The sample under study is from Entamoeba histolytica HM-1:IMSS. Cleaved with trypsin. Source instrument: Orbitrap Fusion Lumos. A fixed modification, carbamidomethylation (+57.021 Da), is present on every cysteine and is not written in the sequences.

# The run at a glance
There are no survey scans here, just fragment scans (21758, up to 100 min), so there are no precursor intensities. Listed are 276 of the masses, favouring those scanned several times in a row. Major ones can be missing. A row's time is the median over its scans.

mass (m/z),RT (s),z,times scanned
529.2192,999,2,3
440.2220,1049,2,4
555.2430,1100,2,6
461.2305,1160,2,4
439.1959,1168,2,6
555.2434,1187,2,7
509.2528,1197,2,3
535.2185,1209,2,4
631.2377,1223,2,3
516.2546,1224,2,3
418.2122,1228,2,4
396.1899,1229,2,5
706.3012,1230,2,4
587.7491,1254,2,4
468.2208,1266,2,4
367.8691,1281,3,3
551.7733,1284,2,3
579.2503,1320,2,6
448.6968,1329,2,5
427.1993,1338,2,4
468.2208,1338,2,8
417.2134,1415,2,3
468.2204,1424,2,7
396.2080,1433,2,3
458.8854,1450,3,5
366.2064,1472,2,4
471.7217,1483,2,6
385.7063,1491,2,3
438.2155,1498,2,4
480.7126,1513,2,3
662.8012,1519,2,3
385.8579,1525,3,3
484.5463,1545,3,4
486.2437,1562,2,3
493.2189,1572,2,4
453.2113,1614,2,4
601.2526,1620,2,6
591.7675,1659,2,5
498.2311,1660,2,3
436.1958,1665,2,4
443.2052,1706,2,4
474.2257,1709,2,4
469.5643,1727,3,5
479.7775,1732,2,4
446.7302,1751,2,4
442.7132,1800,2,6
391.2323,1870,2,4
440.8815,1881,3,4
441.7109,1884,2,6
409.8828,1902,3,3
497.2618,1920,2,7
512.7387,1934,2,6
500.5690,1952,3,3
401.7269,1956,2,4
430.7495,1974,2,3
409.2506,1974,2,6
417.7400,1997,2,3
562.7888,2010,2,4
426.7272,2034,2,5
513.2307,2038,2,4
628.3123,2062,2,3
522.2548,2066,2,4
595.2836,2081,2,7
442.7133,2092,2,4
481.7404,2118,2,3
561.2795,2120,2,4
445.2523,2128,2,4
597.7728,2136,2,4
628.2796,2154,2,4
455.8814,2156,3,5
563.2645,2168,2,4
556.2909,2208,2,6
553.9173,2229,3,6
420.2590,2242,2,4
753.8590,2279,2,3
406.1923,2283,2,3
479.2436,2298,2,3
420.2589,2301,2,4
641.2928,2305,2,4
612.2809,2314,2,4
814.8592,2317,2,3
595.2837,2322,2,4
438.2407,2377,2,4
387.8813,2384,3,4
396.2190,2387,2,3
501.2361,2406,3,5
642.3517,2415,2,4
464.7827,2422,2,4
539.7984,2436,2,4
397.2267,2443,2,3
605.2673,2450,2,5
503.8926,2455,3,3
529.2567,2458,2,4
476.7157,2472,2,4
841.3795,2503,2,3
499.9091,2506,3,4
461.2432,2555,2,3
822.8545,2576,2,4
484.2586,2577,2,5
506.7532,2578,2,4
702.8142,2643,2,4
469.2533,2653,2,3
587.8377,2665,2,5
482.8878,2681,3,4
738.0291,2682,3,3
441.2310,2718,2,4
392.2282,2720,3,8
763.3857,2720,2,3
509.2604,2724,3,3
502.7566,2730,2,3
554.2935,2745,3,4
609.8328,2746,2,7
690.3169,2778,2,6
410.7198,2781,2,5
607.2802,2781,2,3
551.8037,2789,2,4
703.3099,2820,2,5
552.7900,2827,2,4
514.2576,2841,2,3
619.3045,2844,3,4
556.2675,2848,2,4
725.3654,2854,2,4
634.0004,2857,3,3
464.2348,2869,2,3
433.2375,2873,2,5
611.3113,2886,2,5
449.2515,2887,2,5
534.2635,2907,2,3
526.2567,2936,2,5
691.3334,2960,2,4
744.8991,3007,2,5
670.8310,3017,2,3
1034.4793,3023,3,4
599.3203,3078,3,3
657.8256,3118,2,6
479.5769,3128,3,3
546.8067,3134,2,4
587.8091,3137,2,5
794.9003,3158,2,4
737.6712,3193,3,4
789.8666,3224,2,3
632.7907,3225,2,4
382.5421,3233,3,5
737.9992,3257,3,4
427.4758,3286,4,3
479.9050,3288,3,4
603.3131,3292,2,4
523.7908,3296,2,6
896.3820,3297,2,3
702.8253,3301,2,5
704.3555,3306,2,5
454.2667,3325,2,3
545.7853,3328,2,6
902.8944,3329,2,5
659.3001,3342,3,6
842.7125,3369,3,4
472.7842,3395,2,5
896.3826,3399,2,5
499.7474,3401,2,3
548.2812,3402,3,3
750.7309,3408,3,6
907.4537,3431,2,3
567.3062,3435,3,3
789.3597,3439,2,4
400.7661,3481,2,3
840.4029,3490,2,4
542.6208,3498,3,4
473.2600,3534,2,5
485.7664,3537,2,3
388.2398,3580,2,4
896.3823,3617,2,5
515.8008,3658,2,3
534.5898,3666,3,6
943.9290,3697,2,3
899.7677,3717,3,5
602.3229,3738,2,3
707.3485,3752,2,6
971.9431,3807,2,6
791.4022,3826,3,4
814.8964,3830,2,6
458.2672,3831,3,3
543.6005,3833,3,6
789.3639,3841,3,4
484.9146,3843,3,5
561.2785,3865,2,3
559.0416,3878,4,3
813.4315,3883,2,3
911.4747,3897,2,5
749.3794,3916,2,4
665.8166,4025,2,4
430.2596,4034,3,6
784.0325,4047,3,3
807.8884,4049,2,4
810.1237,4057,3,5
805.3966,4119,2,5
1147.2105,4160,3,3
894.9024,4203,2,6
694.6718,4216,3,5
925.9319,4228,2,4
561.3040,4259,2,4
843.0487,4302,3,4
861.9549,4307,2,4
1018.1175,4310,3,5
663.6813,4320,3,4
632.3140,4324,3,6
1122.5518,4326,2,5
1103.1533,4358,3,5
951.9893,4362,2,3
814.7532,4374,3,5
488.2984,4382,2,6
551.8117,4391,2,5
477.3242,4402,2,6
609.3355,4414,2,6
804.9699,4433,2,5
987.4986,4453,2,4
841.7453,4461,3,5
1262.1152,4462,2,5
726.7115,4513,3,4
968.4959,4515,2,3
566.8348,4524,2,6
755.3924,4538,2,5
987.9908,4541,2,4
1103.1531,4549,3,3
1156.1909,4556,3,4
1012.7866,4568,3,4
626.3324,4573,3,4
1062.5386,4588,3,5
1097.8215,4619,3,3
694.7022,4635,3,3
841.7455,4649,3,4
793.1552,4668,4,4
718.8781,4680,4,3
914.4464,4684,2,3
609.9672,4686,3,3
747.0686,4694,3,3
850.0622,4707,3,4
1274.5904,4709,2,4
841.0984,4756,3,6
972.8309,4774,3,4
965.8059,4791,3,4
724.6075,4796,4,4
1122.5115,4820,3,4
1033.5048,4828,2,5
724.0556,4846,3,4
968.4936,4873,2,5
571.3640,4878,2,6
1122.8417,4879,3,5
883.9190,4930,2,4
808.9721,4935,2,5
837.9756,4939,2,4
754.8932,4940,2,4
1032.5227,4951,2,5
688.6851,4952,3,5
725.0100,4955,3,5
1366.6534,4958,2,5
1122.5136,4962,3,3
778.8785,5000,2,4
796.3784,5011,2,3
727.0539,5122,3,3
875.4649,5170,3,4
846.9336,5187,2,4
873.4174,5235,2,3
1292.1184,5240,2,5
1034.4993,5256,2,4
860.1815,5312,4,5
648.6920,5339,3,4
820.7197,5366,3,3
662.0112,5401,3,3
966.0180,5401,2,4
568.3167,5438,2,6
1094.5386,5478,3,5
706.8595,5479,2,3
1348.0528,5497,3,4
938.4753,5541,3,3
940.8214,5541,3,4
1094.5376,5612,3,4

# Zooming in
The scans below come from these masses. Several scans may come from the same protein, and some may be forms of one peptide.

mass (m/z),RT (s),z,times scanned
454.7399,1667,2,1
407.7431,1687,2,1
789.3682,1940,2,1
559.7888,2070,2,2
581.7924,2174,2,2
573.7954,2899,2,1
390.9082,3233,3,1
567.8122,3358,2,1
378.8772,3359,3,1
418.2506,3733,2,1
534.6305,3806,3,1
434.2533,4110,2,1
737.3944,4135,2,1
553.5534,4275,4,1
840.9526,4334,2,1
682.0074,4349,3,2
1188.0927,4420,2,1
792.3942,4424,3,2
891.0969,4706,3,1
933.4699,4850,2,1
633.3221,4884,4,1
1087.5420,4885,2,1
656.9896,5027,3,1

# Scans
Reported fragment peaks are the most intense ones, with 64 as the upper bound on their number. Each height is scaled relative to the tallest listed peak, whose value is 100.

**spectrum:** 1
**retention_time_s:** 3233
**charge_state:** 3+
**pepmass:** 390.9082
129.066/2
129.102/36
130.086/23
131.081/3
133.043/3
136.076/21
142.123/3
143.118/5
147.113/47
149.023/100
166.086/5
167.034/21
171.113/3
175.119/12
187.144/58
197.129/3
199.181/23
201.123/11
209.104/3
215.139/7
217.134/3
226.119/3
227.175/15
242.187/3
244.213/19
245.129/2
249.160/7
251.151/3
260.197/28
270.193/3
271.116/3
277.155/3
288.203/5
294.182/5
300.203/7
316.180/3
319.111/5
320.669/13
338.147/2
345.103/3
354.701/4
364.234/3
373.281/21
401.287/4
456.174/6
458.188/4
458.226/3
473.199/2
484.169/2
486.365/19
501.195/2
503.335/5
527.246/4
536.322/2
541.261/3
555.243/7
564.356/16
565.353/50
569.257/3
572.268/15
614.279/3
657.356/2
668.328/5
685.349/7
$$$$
Plausible peptides:
#1 VKDDNLLLIK | 99%
Fragment assignments:
ion	m/z
y3^2+	187.14
y1	147.11
y1-18	129.10
y2	260.20
y1-17	130.09
y3	373.28
y4	486.37
b5	572.27
b6	685.35
b5-17	555.24
b6-17	668.33
DDNL internal	458.19
DDN internal	345.10
y2-18	242.19
b4	458.23
a6	657.36
KDDN internal	473.20
y9^2+	536.32

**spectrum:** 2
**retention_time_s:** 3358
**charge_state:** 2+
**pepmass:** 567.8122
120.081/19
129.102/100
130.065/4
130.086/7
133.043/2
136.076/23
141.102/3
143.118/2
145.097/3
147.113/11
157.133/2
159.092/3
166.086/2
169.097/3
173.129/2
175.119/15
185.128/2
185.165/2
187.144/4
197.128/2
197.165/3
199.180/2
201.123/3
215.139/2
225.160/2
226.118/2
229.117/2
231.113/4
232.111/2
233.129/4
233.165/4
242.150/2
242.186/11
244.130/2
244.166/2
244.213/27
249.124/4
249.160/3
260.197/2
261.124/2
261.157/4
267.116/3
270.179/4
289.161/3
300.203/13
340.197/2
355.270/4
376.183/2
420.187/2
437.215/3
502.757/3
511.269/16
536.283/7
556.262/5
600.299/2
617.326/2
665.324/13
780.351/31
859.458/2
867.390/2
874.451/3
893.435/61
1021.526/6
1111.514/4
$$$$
Plausible peptides:
#1 IKIDEVFDR | 99%
Fragment assignments:
ion	m/z
y7	893.44
y6	780.35
Imm-F	120.08
y8^2+	511.27
y1	175.12
y5	665.32
b2	242.19
y4	536.28
y8	1021.53
b3	355.27
y8-17^2+	502.76
y3	437.22
y3-17	420.19
b2-17	225.16

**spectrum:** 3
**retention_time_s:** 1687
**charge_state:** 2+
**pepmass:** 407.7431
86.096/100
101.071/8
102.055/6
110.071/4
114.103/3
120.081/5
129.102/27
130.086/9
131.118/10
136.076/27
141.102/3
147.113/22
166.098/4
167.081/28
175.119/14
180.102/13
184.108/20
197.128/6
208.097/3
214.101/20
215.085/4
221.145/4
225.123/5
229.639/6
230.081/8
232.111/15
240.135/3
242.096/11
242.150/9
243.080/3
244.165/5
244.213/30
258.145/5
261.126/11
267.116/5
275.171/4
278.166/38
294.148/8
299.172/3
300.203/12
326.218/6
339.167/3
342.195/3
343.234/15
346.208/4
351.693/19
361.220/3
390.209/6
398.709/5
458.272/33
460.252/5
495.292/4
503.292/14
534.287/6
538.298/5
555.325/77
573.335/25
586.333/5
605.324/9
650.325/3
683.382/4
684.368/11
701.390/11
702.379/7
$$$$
Plausible peptides:
#1 IQLNAQK | 99%
Fragment assignments:
ion	m/z
Imm-L/I	86.10
y1-18	129.10
y5	573.34
y1	147.11
y6-17	684.37
y6	701.39
y1-17	130.09
b2	242.15
Imm-Q	101.07
b2-17	225.12
y4	460.25
y2-17	258.15
y2	275.17
y3	346.21
LNA internal	299.17

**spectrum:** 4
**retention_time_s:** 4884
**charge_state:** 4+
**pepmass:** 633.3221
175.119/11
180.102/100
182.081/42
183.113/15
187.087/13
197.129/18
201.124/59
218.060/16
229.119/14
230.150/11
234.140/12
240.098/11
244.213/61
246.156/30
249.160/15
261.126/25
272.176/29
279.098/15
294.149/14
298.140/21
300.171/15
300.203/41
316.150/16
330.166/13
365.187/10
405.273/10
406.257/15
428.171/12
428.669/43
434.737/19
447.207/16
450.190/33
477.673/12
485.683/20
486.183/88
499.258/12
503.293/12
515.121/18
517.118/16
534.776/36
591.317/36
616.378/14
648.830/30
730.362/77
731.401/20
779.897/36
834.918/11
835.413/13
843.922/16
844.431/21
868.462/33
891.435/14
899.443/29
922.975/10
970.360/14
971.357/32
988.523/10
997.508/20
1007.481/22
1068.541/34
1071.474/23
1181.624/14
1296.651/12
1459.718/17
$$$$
Plausible peptides:
#1 VTDLTWQQVYDIAEHDIKEAR | 99%
Fragment assignments:
ion	m/z
y12^2+	730.36
b2	201.12
y10^2+	591.32
y13^2+	779.90
y9^2+	534.78
y9	1068.54
y7	868.46
y11^2+	648.83
y2	246.16
y15-17^2+	899.44
b3-18	298.14
y6	731.40
y8	997.51
y7^2+	434.74
y12	1459.72
b3	316.15
y14^2+	843.92
YD internal	279.10
b2-18	183.11
DL internal	229.12
y10	1181.62
y5	616.38
b15-18^2+	891.44
y14-17^2+	835.41
TDL internal	330.17
y4	503.29
y11	1296.65
y8^2+	499.26
y1	175.12
y14-18^2+	834.92

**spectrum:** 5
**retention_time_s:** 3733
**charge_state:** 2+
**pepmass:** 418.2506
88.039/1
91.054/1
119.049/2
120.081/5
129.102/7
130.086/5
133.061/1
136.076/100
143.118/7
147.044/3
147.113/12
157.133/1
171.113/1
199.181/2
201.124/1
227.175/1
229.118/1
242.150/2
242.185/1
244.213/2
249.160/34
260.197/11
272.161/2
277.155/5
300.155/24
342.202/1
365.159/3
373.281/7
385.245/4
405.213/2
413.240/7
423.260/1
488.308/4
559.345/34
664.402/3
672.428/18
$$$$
Plausible peptides:
#1 YLADLLK | 99%
Fragment assignments:
ion	m/z
Imm-Y	136.08
y5	559.35
a2	249.16
LAD internal	300.16
y6	672.43
y1	147.11
y2	260.20
y3	373.28
LADL internal	413.24
y1-18	129.10
y1-17	130.09
b2	277.16
y4	488.31
LL-28 internal	199.18
y2-18	242.19
LL internal	227.18
DL internal	229.12
DL-28 internal	201.12
DLL internal	342.20
Imm-D	88.04

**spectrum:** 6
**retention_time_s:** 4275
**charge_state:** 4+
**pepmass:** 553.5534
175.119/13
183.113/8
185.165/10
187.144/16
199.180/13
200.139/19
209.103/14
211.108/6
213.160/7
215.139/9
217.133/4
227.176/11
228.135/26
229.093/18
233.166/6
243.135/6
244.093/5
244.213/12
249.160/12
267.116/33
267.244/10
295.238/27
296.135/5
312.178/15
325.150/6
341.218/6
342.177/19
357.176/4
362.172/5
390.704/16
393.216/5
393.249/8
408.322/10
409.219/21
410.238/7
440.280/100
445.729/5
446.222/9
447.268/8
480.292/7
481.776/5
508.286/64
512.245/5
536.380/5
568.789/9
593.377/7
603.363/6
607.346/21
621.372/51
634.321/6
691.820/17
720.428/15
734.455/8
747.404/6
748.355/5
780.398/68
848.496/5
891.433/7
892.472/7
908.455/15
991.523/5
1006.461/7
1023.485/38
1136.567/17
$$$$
Plausible peptides:
#1 HASLVLINNLIDQPELEHR | 99%
Fragment assignments:
ion	m/z
y6	780.40
b5	508.29
b6	621.37
y8	1023.49
IN internal	228.14
b4	409.22
y5^2+	342.18
IN-28 internal	200.14
NN internal	229.09
y9	1136.57
y6^2+	390.70
y2	312.18
y7	908.46
b2	209.10
LI-28 internal	199.18
y1	175.12
LI internal	227.18
LV-28 internal	185.17
EL-28 internal	215.14
y7-17^2+	446.22
y9^2+	568.79
b7	734.46
a6	593.38
a5	480.29
LV internal	213.16
y8-17	1006.46
y7-17	891.43
b6-18	603.36
EL internal	243.14
LIN internal	341.22
b9^2+	481.78
y7-18^2+	445.73
b3	296.14
y8^2+	512.25
b8	848.50
DQ internal	244.09
IDQ internal	357.18

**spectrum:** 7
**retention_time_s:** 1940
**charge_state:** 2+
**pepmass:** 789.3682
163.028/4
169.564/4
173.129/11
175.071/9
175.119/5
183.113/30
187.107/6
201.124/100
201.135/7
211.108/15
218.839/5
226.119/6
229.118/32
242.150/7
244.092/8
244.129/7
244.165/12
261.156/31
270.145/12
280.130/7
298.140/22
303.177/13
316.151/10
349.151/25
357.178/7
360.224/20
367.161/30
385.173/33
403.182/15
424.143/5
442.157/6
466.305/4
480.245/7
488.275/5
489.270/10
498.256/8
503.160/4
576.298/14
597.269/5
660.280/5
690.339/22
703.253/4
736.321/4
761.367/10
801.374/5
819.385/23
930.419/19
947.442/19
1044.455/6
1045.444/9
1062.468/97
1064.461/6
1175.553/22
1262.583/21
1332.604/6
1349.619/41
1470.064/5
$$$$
Plausible peptides:
#1 EVSSIDQENSEVNK | 99%
Fragment assignments:
ion	m/z
a2	201.12
y9	1062.47
y12	1349.62
b4-18	385.17
b2	229.12
y2	261.16
y7	819.39
b3-18	298.14
y6	690.34
y10	1175.55
y11	1262.58
y3	360.22
y8-17	930.42
y8	947.44
b2-18	211.11
b4	403.18
y5	576.30
y4	489.27
b3	316.15
y9-17	1045.44
SS internal	175.07
DQ internal	244.09
b5-18	498.26
IDQ internal	357.18
y2-17	244.13
VS internal	187.11
y9-18	1044.46
y7-18	801.37

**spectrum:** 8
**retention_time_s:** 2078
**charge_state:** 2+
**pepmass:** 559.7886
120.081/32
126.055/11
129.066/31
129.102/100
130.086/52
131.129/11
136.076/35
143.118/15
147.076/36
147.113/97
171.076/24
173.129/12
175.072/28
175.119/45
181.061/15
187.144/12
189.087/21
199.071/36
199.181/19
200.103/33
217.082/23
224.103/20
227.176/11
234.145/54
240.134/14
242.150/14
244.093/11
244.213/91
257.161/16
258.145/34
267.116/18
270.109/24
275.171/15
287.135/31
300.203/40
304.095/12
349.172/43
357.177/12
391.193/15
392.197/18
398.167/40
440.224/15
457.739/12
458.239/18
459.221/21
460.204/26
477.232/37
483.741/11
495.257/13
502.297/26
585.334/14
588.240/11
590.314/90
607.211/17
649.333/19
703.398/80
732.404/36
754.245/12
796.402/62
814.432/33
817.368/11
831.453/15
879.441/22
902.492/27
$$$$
Plausible peptides:
#1 ESAQLLQDSK | 99%
Fragment assignments:
ion	m/z
y1-18	129.10
y1	147.11
y5	590.31
y6	703.40
y2	234.15
y1-17	130.09
y3	349.17
b4-18	398.17
y4	477.23
b2-18	199.07
y7-17	814.43
SAQ internal	287.14
y8	902.49
y4-17	460.20
b3-18	270.11
b2	217.08
a2	189.09
y4-18	459.22
y7	831.45
LQD internal	357.18

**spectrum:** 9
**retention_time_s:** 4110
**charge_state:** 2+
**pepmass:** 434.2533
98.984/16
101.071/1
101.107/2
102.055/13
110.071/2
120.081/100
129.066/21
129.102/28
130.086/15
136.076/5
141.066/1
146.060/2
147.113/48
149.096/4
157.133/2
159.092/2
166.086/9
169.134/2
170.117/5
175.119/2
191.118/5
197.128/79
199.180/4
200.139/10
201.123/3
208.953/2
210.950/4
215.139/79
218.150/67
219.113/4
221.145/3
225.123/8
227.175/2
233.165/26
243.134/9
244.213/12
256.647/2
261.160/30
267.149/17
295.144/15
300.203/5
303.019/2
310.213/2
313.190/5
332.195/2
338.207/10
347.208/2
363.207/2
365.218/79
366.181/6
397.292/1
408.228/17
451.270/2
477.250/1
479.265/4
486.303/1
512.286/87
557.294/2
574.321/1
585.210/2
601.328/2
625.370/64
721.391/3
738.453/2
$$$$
Plausible peptides:
#1 EILFFAK | 90%
#2 ELLFFAK | 5%
These differ only by I and L, which have the same mass.
Fragment assignments (top candidate):
ion	m/z
Imm-F	120.08
y4	512.29
a2	215.14
y3	365.22
y2	218.15
y5	625.37
y1	147.11
LF internal	261.16
y1-18	129.10
LF-28 internal	233.17
FF-28 internal	267.15
LFF internal	408.23
FF internal	295.14
y1-17	130.09
a1	102.06
b3-18	338.21
y2-18	200.14
b2	243.13
b2-18	225.12
FFA internal	366.18
y5^2+	313.19
FA-28 internal	191.12
FA internal	219.11
IL-28 internal	199.18
LFFA internal	479.27
b6	721.39
y2-17	201.12
y6	738.45
Imm-K	101.11
y4^2+	256.65
y3-18	347.21
IL internal	227.18

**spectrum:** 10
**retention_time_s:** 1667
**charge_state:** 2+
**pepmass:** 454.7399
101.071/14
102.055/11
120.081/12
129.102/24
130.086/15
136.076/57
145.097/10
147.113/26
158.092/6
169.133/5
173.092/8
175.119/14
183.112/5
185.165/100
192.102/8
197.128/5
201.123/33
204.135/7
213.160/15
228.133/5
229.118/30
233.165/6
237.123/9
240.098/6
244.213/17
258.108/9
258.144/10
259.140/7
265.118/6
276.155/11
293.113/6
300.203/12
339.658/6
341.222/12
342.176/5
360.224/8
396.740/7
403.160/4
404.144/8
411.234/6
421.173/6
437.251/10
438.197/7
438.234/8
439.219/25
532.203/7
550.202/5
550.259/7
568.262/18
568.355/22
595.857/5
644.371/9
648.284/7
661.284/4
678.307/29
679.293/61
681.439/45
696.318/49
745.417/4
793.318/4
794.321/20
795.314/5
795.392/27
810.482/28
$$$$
Plausible peptides:
#1 LVQEYEK | 99%
Fragment assignments:
ion	m/z
a2	185.17
y5-17	679.29
Imm-Y	136.08
y5	696.32
y5-18	678.31
y6	795.39
y1	147.11
y3	439.22
y1-18	129.10
y4	568.26
y1-17	130.09
b2	213.16
Imm-Q	101.07
b3	341.22
Imm-E	102.06
y2	276.16
y2-18	258.14
QE internal	258.11
y5-18^2+	339.66
EY internal	293.11
QE-18 internal	240.10
EY-28 internal	265.12
QEY internal	421.17
VQ internal	228.13
QEY-18 internal	403.16

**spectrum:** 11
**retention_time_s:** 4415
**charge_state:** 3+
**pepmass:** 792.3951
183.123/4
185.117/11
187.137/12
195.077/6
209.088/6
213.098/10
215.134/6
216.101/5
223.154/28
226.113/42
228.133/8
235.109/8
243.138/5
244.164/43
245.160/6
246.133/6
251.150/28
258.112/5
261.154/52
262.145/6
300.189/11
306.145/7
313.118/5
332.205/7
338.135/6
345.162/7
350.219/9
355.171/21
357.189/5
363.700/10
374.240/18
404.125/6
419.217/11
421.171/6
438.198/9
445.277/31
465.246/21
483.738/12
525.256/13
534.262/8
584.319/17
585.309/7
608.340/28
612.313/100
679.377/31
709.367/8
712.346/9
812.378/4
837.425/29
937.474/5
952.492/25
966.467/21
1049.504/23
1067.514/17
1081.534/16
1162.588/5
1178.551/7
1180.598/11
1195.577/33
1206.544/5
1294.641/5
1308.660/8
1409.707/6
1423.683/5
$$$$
Plausible peptides:
#1 HIVDFPQETLNECLAYAINK | 99%
Fragment assignments:
ion	m/z
b5	612.31
y2	261.15
y10	1195.58
y6	679.38
y4	445.28
b7	837.43
a2	223.15
y5	608.34
b2	251.15
y8	952.49
b9-18	1049.50
b8	966.47
b4	465.25
y3	374.24
a5	584.32
b9	1067.51
y9	1081.53
b9-18^2+	525.26
b8^2+	483.74
b7^2+	419.22
b10	1180.60
b3	350.22
b12^2+	712.35
LN internal	228.13
b6	709.37
AY internal	235.11
y11	1308.66
b9^2+	534.26
y10-17	1178.55
b3-18	332.21
AYA internal	306.15
NEC internal	404.13
y12	1409.71
b12	1423.68
b10-18	1162.59
b11	1294.64

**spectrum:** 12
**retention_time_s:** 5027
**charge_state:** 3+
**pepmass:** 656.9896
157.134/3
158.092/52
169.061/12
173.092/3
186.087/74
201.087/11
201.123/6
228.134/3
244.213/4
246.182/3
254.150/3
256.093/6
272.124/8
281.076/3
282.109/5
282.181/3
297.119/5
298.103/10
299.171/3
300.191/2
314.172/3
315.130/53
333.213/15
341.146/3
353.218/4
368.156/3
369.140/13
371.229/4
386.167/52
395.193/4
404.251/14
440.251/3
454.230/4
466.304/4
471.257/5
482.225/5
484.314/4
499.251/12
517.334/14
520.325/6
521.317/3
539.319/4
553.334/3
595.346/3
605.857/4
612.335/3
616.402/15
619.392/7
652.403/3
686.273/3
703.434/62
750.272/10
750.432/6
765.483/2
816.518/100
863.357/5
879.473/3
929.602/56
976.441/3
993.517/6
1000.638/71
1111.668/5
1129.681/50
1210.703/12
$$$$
Plausible peptides:
#1 TRDDM[+15.9949]DLLNEMVVVFR | 90%
Fragment assignments:
ion	m/z
y1-17	158.09
b6	750.27
y5	619.39
y4	520.33
y6	750.43
y8	993.52
b7	863.36
y7	879.47
b8	976.44
b6-64	686.27
Likely interfering peptide: NAEAILSVLASVK (2+), giving b2 186.09, y2 246.18, b3 315.13, y3 333.21, b4 386.17, y4 404.25, b5 499.25, y5 517.33, b6 612.34, y6 616.40, y7 703.43, y8 816.52, y9 929.60, y10 1000.64, y11 1129.68

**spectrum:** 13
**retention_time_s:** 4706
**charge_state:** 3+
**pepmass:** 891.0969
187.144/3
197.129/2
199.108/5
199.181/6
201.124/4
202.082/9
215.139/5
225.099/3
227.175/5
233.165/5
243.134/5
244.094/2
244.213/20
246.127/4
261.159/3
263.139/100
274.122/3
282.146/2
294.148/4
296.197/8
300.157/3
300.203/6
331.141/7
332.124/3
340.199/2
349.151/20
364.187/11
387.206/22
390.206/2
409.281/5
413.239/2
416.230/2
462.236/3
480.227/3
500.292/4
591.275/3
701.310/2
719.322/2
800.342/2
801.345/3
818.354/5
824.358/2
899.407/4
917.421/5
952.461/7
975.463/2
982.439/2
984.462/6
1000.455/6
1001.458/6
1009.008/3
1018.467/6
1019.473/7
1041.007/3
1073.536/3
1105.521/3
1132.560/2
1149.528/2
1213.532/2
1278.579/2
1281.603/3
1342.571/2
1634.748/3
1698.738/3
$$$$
Plausible peptides:
#1 NSFIEIGLVNELENM[+15.9949]KNTEWM[+15.9949]K | 99%
Fragment assignments:
ion	m/z
b3	349.15
b2	202.08
b3-18	331.14
y7	952.46
y16^2+	984.46
y2	294.15
y14^2+	899.41
y18^2+	1105.52
b3-17	332.12
y17^2+	1041.01
y3	480.23
y17-64^2+	1009.01
b5	591.28
y13	1698.74
EIG internal	300.16
y13-64	1634.75
b4	462.24
y10	1342.57
y9	1213.53
y16-18^2+	975.46
y11-18^2+	719.32
IEIG internal	413.24
y6	824.36
y10-64	1278.58
y9-64	1149.53
EIG-18 internal	282.15
y3-64	416.23

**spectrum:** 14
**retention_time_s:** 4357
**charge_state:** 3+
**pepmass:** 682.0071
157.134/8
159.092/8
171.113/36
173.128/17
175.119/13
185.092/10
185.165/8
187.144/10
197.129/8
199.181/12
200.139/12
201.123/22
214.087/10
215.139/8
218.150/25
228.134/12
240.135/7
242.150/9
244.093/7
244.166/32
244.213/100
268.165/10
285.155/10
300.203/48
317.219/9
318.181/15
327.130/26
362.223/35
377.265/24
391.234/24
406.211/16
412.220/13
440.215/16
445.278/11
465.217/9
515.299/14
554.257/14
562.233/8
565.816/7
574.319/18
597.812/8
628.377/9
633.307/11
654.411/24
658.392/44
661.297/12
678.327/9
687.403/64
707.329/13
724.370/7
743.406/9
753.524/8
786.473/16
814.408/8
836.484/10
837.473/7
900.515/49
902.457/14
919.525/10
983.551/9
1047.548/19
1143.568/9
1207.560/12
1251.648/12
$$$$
Plausible peptides:
#1 GINPDNIIGTM[+15.9949]DEPGIFPK | 90%
Fragment assignments:
ion	m/z
y6	658.39
b2	171.11
y2	244.17
y3	391.23
y8	902.46
b7-17	707.33
y11	1207.56
b3	285.16
y11-64	1143.57
b7	724.37

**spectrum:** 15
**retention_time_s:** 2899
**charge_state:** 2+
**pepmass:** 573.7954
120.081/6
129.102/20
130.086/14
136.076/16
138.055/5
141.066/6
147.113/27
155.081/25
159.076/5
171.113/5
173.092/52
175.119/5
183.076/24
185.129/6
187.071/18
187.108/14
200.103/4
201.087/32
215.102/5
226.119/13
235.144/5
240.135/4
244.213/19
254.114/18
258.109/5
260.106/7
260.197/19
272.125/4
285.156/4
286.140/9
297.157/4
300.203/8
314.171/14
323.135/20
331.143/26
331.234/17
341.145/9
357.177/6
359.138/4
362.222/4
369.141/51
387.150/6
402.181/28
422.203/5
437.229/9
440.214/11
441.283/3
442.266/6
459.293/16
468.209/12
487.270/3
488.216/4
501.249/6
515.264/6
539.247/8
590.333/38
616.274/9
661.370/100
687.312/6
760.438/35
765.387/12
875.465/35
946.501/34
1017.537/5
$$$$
Plausible peptides:
#1 EAADVAMQAIK | 99%
Fragment assignments:
ion	m/z
y6	661.37
a2	173.09
b4-18	369.14
y5	590.33
y7	760.44
y8	875.47
y9	946.50
b2	201.09
AMQA internal	402.18
y1	147.11
AMQ internal	331.14
b2-18	183.08
y1-18	129.10
y2	260.20
b3-18	254.11
AD internal	187.07
y3	331.23
y4	459.29
DV-28 internal	187.11
y1-17	130.09
b5-18	468.21
ADV internal	286.14
b6-18	539.25
MQ internal	260.11
y4-17	442.27
AADV internal	357.18
AI internal	185.13
b4	387.15
AAD internal	258.11
AD-28 internal	159.08
DV internal	215.10
y10	1017.54
VA internal	171.11
b3	272.13
QA internal	200.10
y4-18	441.28

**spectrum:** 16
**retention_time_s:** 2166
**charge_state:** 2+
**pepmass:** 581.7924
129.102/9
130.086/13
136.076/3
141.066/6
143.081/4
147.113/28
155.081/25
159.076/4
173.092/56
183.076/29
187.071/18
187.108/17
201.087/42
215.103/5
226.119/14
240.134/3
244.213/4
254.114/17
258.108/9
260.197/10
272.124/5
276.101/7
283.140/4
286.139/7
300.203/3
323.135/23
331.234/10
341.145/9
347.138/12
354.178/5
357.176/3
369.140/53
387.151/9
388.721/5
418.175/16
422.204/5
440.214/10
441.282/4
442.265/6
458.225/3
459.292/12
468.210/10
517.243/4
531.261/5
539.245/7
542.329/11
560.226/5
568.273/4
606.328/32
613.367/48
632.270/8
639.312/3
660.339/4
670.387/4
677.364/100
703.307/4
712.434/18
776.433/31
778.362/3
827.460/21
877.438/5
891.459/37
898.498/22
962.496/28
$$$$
Compared with scan 15, the neutral mass is about 15.99 Da heavier. Recurring here: that scan's b2, b3, b4, y1, y2, y3 and y4. Shifted by that mass: that scan's y5 to 606.33, y6 to 677.36, y7 to 776.43, y8 to 891.46, y9 to 962.50.
Plausible peptides:
#1 EAADVAM[+15.9949]QAIK | 99%
Fragment assignments:
ion	m/z
y6	677.36
a2	173.09
b4-18	369.14
y6-64	613.37
b2	201.09
y8	891.46
y5	606.33
y7	776.43
b2-18	183.08
y1	147.11
y9	962.50
y9-64	898.50
y8-64	827.46
AD internal	187.07
y7-64	712.43
b3-18	254.11
DV-28 internal	187.11
AM[+15.9949]QA internal	418.18
y1-17	130.09
y4	459.29
AM[+15.9949]Q internal	347.14
y5-64	542.33
y3	331.23
y2	260.20
b5-18	468.21
b4	387.15
AAD internal	258.11
y1-18	129.10
ADV internal	286.14
b6-18	539.25
M[+15.9949]Q internal	276.10
y4-17	442.27
DV internal	215.10
y7^2+	388.72
b3	272.12
AD-28 internal	159.08
AA internal	143.08
y4-18	441.28
y6-17	660.34
AADV internal	357.18

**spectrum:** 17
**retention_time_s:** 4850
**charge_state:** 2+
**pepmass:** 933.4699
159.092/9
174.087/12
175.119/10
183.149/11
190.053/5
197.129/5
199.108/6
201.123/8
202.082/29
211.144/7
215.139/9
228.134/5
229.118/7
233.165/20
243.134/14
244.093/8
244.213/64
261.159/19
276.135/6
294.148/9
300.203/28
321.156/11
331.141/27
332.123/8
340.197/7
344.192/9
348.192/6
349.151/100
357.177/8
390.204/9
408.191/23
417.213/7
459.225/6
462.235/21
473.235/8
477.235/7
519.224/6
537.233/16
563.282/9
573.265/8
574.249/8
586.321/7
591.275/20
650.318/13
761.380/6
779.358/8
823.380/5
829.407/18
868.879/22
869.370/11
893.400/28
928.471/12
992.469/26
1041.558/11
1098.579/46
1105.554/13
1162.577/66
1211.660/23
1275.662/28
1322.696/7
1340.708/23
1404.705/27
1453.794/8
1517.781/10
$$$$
Against scan 13, the neutral mass is about 805.34 Da lighter. Recurring here: that scan's b2, b3, b4, b5 and y2. Shifted by that mass: that scan's y9 to 408.19 (y3 here), y10 to 537.23 (y4 here), y13 to 893.40 (y7 here).
Plausible peptides:
#1 NSFIEIGLVNELENM[+15.9949]K | 99%
Fragment assignments:
ion	m/z
b3	349.15
y10	1162.58
y10-64	1098.58
b2	202.08
y11	1275.66
y7	893.40
b3-18	331.14
y12	1404.71
y8	992.47
y12-64	1340.71
y3	408.19
y11-64	1211.66
b4	462.24
FI-28 internal	233.17
b5	591.28
FI internal	261.16
y7-64	829.41
y4	537.23
IE internal	243.13
y9	1105.55
y5	650.32
y8-64	928.47
a2	174.09
y9-64	1041.56
a3	321.16
y13	1517.78
FIE internal	390.20
y3-64	344.19
IE-28 internal	215.14
y2	294.15
a5	563.28
b5-18	573.27
y6	779.36
NEL internal	357.18
b3-17	332.12
NE internal	244.09
y4-64	473.24
y13-64	1453.79
b5-17	574.25
y5-64	586.32
SFIE internal	477.24
b7	761.38
y4-18	519.22
SFI internal	348.19
y2-18	276.14

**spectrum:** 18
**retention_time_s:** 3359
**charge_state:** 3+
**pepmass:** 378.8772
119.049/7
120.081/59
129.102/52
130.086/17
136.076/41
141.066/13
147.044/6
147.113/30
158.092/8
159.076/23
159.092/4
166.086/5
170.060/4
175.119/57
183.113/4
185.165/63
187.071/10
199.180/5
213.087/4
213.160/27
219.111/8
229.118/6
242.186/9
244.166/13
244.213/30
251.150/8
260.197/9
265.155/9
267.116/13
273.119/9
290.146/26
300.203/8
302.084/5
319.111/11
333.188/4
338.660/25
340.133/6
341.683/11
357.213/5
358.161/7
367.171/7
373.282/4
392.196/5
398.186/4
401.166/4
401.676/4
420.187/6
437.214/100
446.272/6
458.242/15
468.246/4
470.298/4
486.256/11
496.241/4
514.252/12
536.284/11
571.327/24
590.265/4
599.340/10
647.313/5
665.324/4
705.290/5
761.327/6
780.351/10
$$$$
Same neutral mass as scan 2, in a different charge state and at about the same time. Recurring here: scan 2's b2, y1, y3, y4, y5 and y6.
Plausible peptides:
#1 IKIDEVFDR | 99%
Fragment assignments:
ion	m/z
y3	437.21
Imm-F	120.08
y1	175.12
y2	290.15
y4	536.28
KIDE internal	486.26
y6	780.35
b5	599.34
y2-17	273.12
b2	242.19
y1-17	158.09
y3^2+	219.11
IDE internal	358.16
y3-17	420.19
y5-18	647.31
KID internal	357.21
y5	665.32
b4	470.30

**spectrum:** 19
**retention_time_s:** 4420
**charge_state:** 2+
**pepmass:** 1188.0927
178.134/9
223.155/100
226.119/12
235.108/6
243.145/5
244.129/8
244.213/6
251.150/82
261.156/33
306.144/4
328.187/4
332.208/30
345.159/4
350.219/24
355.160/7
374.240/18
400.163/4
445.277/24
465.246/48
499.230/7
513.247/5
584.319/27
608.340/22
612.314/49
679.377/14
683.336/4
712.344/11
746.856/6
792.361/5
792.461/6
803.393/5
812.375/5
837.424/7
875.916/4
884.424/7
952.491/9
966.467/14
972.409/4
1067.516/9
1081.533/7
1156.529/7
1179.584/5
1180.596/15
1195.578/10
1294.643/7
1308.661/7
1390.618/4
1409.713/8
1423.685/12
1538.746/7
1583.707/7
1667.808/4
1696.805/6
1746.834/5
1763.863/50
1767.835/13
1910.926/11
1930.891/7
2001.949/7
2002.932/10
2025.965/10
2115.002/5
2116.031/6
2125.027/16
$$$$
Same neutral mass as scan 11, at another charge and at about the same time. Shared peaks include scan 11's y4, y5, y6, y8, y9, y10, y11 and y12.
Plausible peptides:
#1 HIVDFPQETLNECLAYAINK | 99%
Fragment assignments:
ion	m/z
a2	223.16
b2	251.15
y15	1763.86
b5	612.31
b4	465.25
y2	261.16
b3-18	332.21
a5	584.32
y4	445.28
b3	350.22
y5	608.34
y3	374.24
y18	2125.03
b10	1180.60
b8	966.47
y6	679.38
b15	1767.84
b12	1423.69
PQ internal	226.12
b12^2+	712.34
y16	1910.93
y17	2025.97
y10	1195.58
y8	952.49
b9	1067.52
y2-17	244.13
y12	1409.71
b16	1930.89
b15^2+	884.42
y9	1081.53
b7	837.42
b11	1294.64
b13	1583.71
y13	1538.75
y11	1308.66
b17	2001.95
PQE internal	355.16
b14	1696.81
y7	792.46
AY internal	235.11
precursor-17^2+	1179.58
b13^2+	792.36
y15-17	1746.83
y2-18	243.15
b15-17^2+	875.92
AYA internal	306.14
IVD internal	328.19
PQETLN internal	683.34
CLA internal	345.16

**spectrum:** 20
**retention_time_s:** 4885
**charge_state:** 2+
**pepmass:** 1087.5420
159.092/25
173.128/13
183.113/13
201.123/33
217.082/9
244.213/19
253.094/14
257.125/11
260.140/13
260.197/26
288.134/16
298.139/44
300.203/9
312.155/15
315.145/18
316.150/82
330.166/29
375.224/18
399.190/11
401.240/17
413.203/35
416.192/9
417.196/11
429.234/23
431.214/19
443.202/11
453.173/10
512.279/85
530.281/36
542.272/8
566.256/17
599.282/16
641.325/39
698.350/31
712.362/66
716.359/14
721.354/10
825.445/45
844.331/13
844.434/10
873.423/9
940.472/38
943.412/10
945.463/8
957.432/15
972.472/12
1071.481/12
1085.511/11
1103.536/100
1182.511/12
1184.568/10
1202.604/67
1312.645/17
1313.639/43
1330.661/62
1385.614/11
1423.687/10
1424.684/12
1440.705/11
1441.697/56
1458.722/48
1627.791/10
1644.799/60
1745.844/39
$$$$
Compared with scan 4, this peptide measures about 356.19 Da lighter. Recurring here: that scan's b2 and b3. Moved by the same mass: that scan's y5 to 260.20 (y2 here), y7 to 512.28 (y4 here), y8 to 641.33 (y5 here), y9 to 712.36 (y6 here), y10 to 825.45 (y7 here).
Plausible peptides:
#1 VTDLTWQQVYDIAEHDIK | 99%
Fragment assignments:
ion	m/z
y9	1103.54
y4	512.28
b3	316.15
y10	1202.60
y6	712.36
y11	1330.66
y13	1644.80
y12-17	1441.70
y12	1458.72
y7	825.45
b3-18	298.14
y11-17	1313.64
y14	1745.84
y5	641.33
y8	940.47
b5	530.28
b2	201.12
b6-18	698.35
TDL internal	330.17
y2	260.20
Imm-W	159.09
b4	429.23
TDLT internal	431.21
WQ internal	315.15
y3	375.22
y11-18	1312.65
a4	401.24
TW internal	288.13
TDL-18 internal	312.16
b6	716.36
HD internal	253.09
TW-28 internal	260.14
b2-18	183.11
a2	173.13
b8	972.47
y12-18	1440.71
QQ internal	257.13
WQQ internal	443.20
y12-17^2+	721.35
AEHD internal	453.17
TWQ internal	416.19
TD internal	217.08
y14^2+	873.42
WQQV internal	542.27

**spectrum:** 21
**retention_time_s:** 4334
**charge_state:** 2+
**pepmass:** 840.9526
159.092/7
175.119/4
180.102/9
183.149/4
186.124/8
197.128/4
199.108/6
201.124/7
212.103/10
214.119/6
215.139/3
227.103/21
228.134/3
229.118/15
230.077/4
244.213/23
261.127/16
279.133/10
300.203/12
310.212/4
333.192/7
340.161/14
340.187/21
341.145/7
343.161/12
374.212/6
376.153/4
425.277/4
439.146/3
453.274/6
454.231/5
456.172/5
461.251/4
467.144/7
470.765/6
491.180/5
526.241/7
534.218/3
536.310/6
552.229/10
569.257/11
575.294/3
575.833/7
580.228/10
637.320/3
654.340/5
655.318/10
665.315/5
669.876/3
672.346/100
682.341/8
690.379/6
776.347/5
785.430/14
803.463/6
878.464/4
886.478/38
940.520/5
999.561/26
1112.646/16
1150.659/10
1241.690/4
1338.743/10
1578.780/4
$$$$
Plausible peptides:
#1 IDNPELITIPNQWK | 99%
Fragment assignments:
ion	m/z
y5	672.35
y7	886.48
y8	999.56
PE internal	227.10
PEL internal	340.19
y9	1112.65
b2	229.12
PNQ internal	340.16
y6	785.43
b3	343.16
b5	569.26
y5-17	655.32
NP internal	212.10
b5-17	552.23
y11	1338.74
b6	682.34
Imm-W	159.09
PNQW internal	526.24
a2	201.12
y2	333.19
NPE internal	341.15
PE-28 internal	199.11
PELI internal	453.27
DNPE internal	456.17
NPEL internal	454.23
b6-17	665.32
y10	1241.69
b8-18	878.46
DN internal	230.08
y3	461.25
ITIP internal	425.28
IT-18 internal	197.13
y11^2+	669.88
IT internal	215.14
y4	575.29

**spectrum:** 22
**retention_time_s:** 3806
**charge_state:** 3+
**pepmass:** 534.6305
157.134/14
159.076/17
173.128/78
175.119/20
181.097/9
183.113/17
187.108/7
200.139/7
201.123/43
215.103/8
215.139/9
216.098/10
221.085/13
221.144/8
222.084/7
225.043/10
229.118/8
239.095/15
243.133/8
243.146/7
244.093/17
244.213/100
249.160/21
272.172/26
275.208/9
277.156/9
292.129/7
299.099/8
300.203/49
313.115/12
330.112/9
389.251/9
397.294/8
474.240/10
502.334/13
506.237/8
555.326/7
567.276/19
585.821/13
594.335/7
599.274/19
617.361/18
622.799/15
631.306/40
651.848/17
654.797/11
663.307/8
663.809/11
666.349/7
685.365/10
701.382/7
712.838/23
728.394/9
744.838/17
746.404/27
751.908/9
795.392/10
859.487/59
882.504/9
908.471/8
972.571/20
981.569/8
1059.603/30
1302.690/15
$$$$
Plausible peptides:
#1 VTVDQSILEDLNKK | 99%
Fragment assignments:
ion	m/z
a2	173.13
y7	859.49
b2	201.12
y9	1059.60
y6	746.40
y8	972.57
y5	617.36
y11^2+	651.85
b2-18	183.11
y11	1302.69
y10-17^2+	585.82
y4	502.33
y3	389.25
y2	275.21
y13^2+	751.91
b13^2+	728.39
y10^2+	594.34
y12^2+	701.38

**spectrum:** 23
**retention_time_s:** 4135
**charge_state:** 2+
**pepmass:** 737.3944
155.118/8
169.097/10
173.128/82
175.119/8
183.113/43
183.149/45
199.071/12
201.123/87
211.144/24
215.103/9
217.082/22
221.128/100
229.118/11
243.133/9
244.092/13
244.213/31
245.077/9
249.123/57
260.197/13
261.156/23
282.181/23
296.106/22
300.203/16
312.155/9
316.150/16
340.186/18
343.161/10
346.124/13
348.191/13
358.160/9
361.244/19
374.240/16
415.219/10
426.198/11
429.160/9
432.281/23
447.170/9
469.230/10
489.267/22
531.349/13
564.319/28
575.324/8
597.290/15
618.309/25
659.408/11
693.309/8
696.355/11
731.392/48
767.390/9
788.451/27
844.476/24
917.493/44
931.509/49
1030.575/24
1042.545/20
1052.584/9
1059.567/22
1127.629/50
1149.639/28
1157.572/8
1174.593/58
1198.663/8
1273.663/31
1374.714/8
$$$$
Against scan 22, this peptide measures about 128.10 Da lighter. Shared peaks include scan 22's b2. Moved by the same mass: that scan's y3 to 261.16 (y2 here), y4 to 374.24 (y3 here), y5 to 489.27 (y4 here), y6 to 618.31 (y5 here), y7 to 731.39 (y6 here).
Plausible peptides:
#1 VTVDQSILEDLNK | 99%
Fragment assignments:
ion	m/z
b2	201.12
a2	173.13
y10	1174.59
y8	931.51
y6	731.39
b2-18	183.11
y11	1273.66
y5	618.31
y7	844.48
y2	261.16
b3-18	282.18
y9	1059.57
ED-28 internal	217.08
y4	489.27
y9-17	1042.55
y3	374.24
TVD internal	316.15
DQ internal	244.09
DL internal	229.12
VDQ internal	343.16
b4	415.22
ED internal	245.08
LE internal	243.13
VD internal	215.10
LED internal	358.16
y10-17	1157.57
y12	1374.71
Likely interfering peptide: TFVTDETSEAPLEEQVATLK (3+), giving b2 249.12, y2 260.20, b3 348.19, y3 361.24, y4 432.28, y5 531.35, y6 659.41, b6 693.31, y7 788.45, y8 917.49, y9 1030.58, y10 1127.63, y11 1198.66

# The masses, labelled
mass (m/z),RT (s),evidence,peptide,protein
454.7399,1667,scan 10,LVQEYEK,"Diaphanous protein, putative (C4M622)"
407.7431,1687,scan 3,IQLNAQK,"Diaphanous protein, putative (C4M622)"
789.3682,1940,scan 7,EVSSIDQENSEVNK,"Diaphanous protein, putative (C4M622)"
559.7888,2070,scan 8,ESAQLLQDSK,"Malic enzyme, putative (A0A8U0WNY6)"
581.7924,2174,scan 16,EAADVAM[+15.9949]QAIK,"Malic enzyme, putative (A0A8U0WNY6)"
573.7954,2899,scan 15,EAADVAMQAIK,"Malic enzyme, putative (A0A8U0WNY6)"
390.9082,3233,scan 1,VKDDNLLLIK,"Diaphanous protein, putative (C4M622)"
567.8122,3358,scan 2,IKIDEVFDR,"Diaphanous protein, putative (C4M622)"
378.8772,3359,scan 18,IKIDEVFDR,"Diaphanous protein, putative (C4M622)"
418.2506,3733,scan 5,YLADLLK,"Diaphanous protein, putative (C4M622)"
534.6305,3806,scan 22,VTVDQSILEDLNKK,"Diaphanous protein, putative (C4M622)"
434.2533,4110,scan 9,EILFFAK,"Diaphanous protein, putative (C4M622)"
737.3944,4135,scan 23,VTVDQSILEDLNK,"Diaphanous protein, putative (C4M622)"
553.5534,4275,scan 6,HASLVLINNLIDQPELEHR,"Diaphanous protein, putative (C4M622)"
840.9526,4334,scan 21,IDNPELITIPNQWK,"Diaphanous protein, putative (C4M622)"
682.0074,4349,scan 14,GINPDNIIGTM[+15.9949]DEPGIFPK,"Malic enzyme, putative (A0A8U0WNY6)"
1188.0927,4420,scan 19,HIVDFPQETLNECLAYAINK,"Malic enzyme, putative (A0A8U0WNY6)"
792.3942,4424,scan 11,HIVDFPQETLNECLAYAINK,"Malic enzyme, putative (A0A8U0WNY6)"
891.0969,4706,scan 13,NSFIEIGLVNELENM[+15.9949]KNTEWM[+15.9949]K,"Diaphanous protein, putative (C4M622)"
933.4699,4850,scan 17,NSFIEIGLVNELENM[+15.9949]K,"Diaphanous protein, putative (C4M622)"
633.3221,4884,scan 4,VTDLTWQQVYDIAEHDIKEAR,"Malic enzyme, putative (A0A8U0WNY6)"
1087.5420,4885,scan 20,VTDLTWQQVYDIAEHDIK,"Malic enzyme, putative (A0A8U0WNY6)"
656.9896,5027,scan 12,TRDDM[+15.9949]DLLNEMVVVFR,"Diaphanous protein, putative (C4M622)"

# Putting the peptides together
- Scans 1, 2, 3, 5, 6, 7, 9, 10, 12, 13, 17, 18, 21, 22 and 23: 14 peptides of Diaphanous protein, putative (EHI_125300, C4M622). These scans cover residues 88-108, 116-122, 135-157, 304-322, 327-348, 412-428, 467-475, 483-496 and 520-533 of its 1183 residues.
- Scans 4, 8, 11, 14, 15, 16, 19 and 20: 6 peptides of Malic enzyme, putative (EHI_044970, A0A8U0WNY6). These scans cover residues 398-427 and 433-483 of its 487 residues.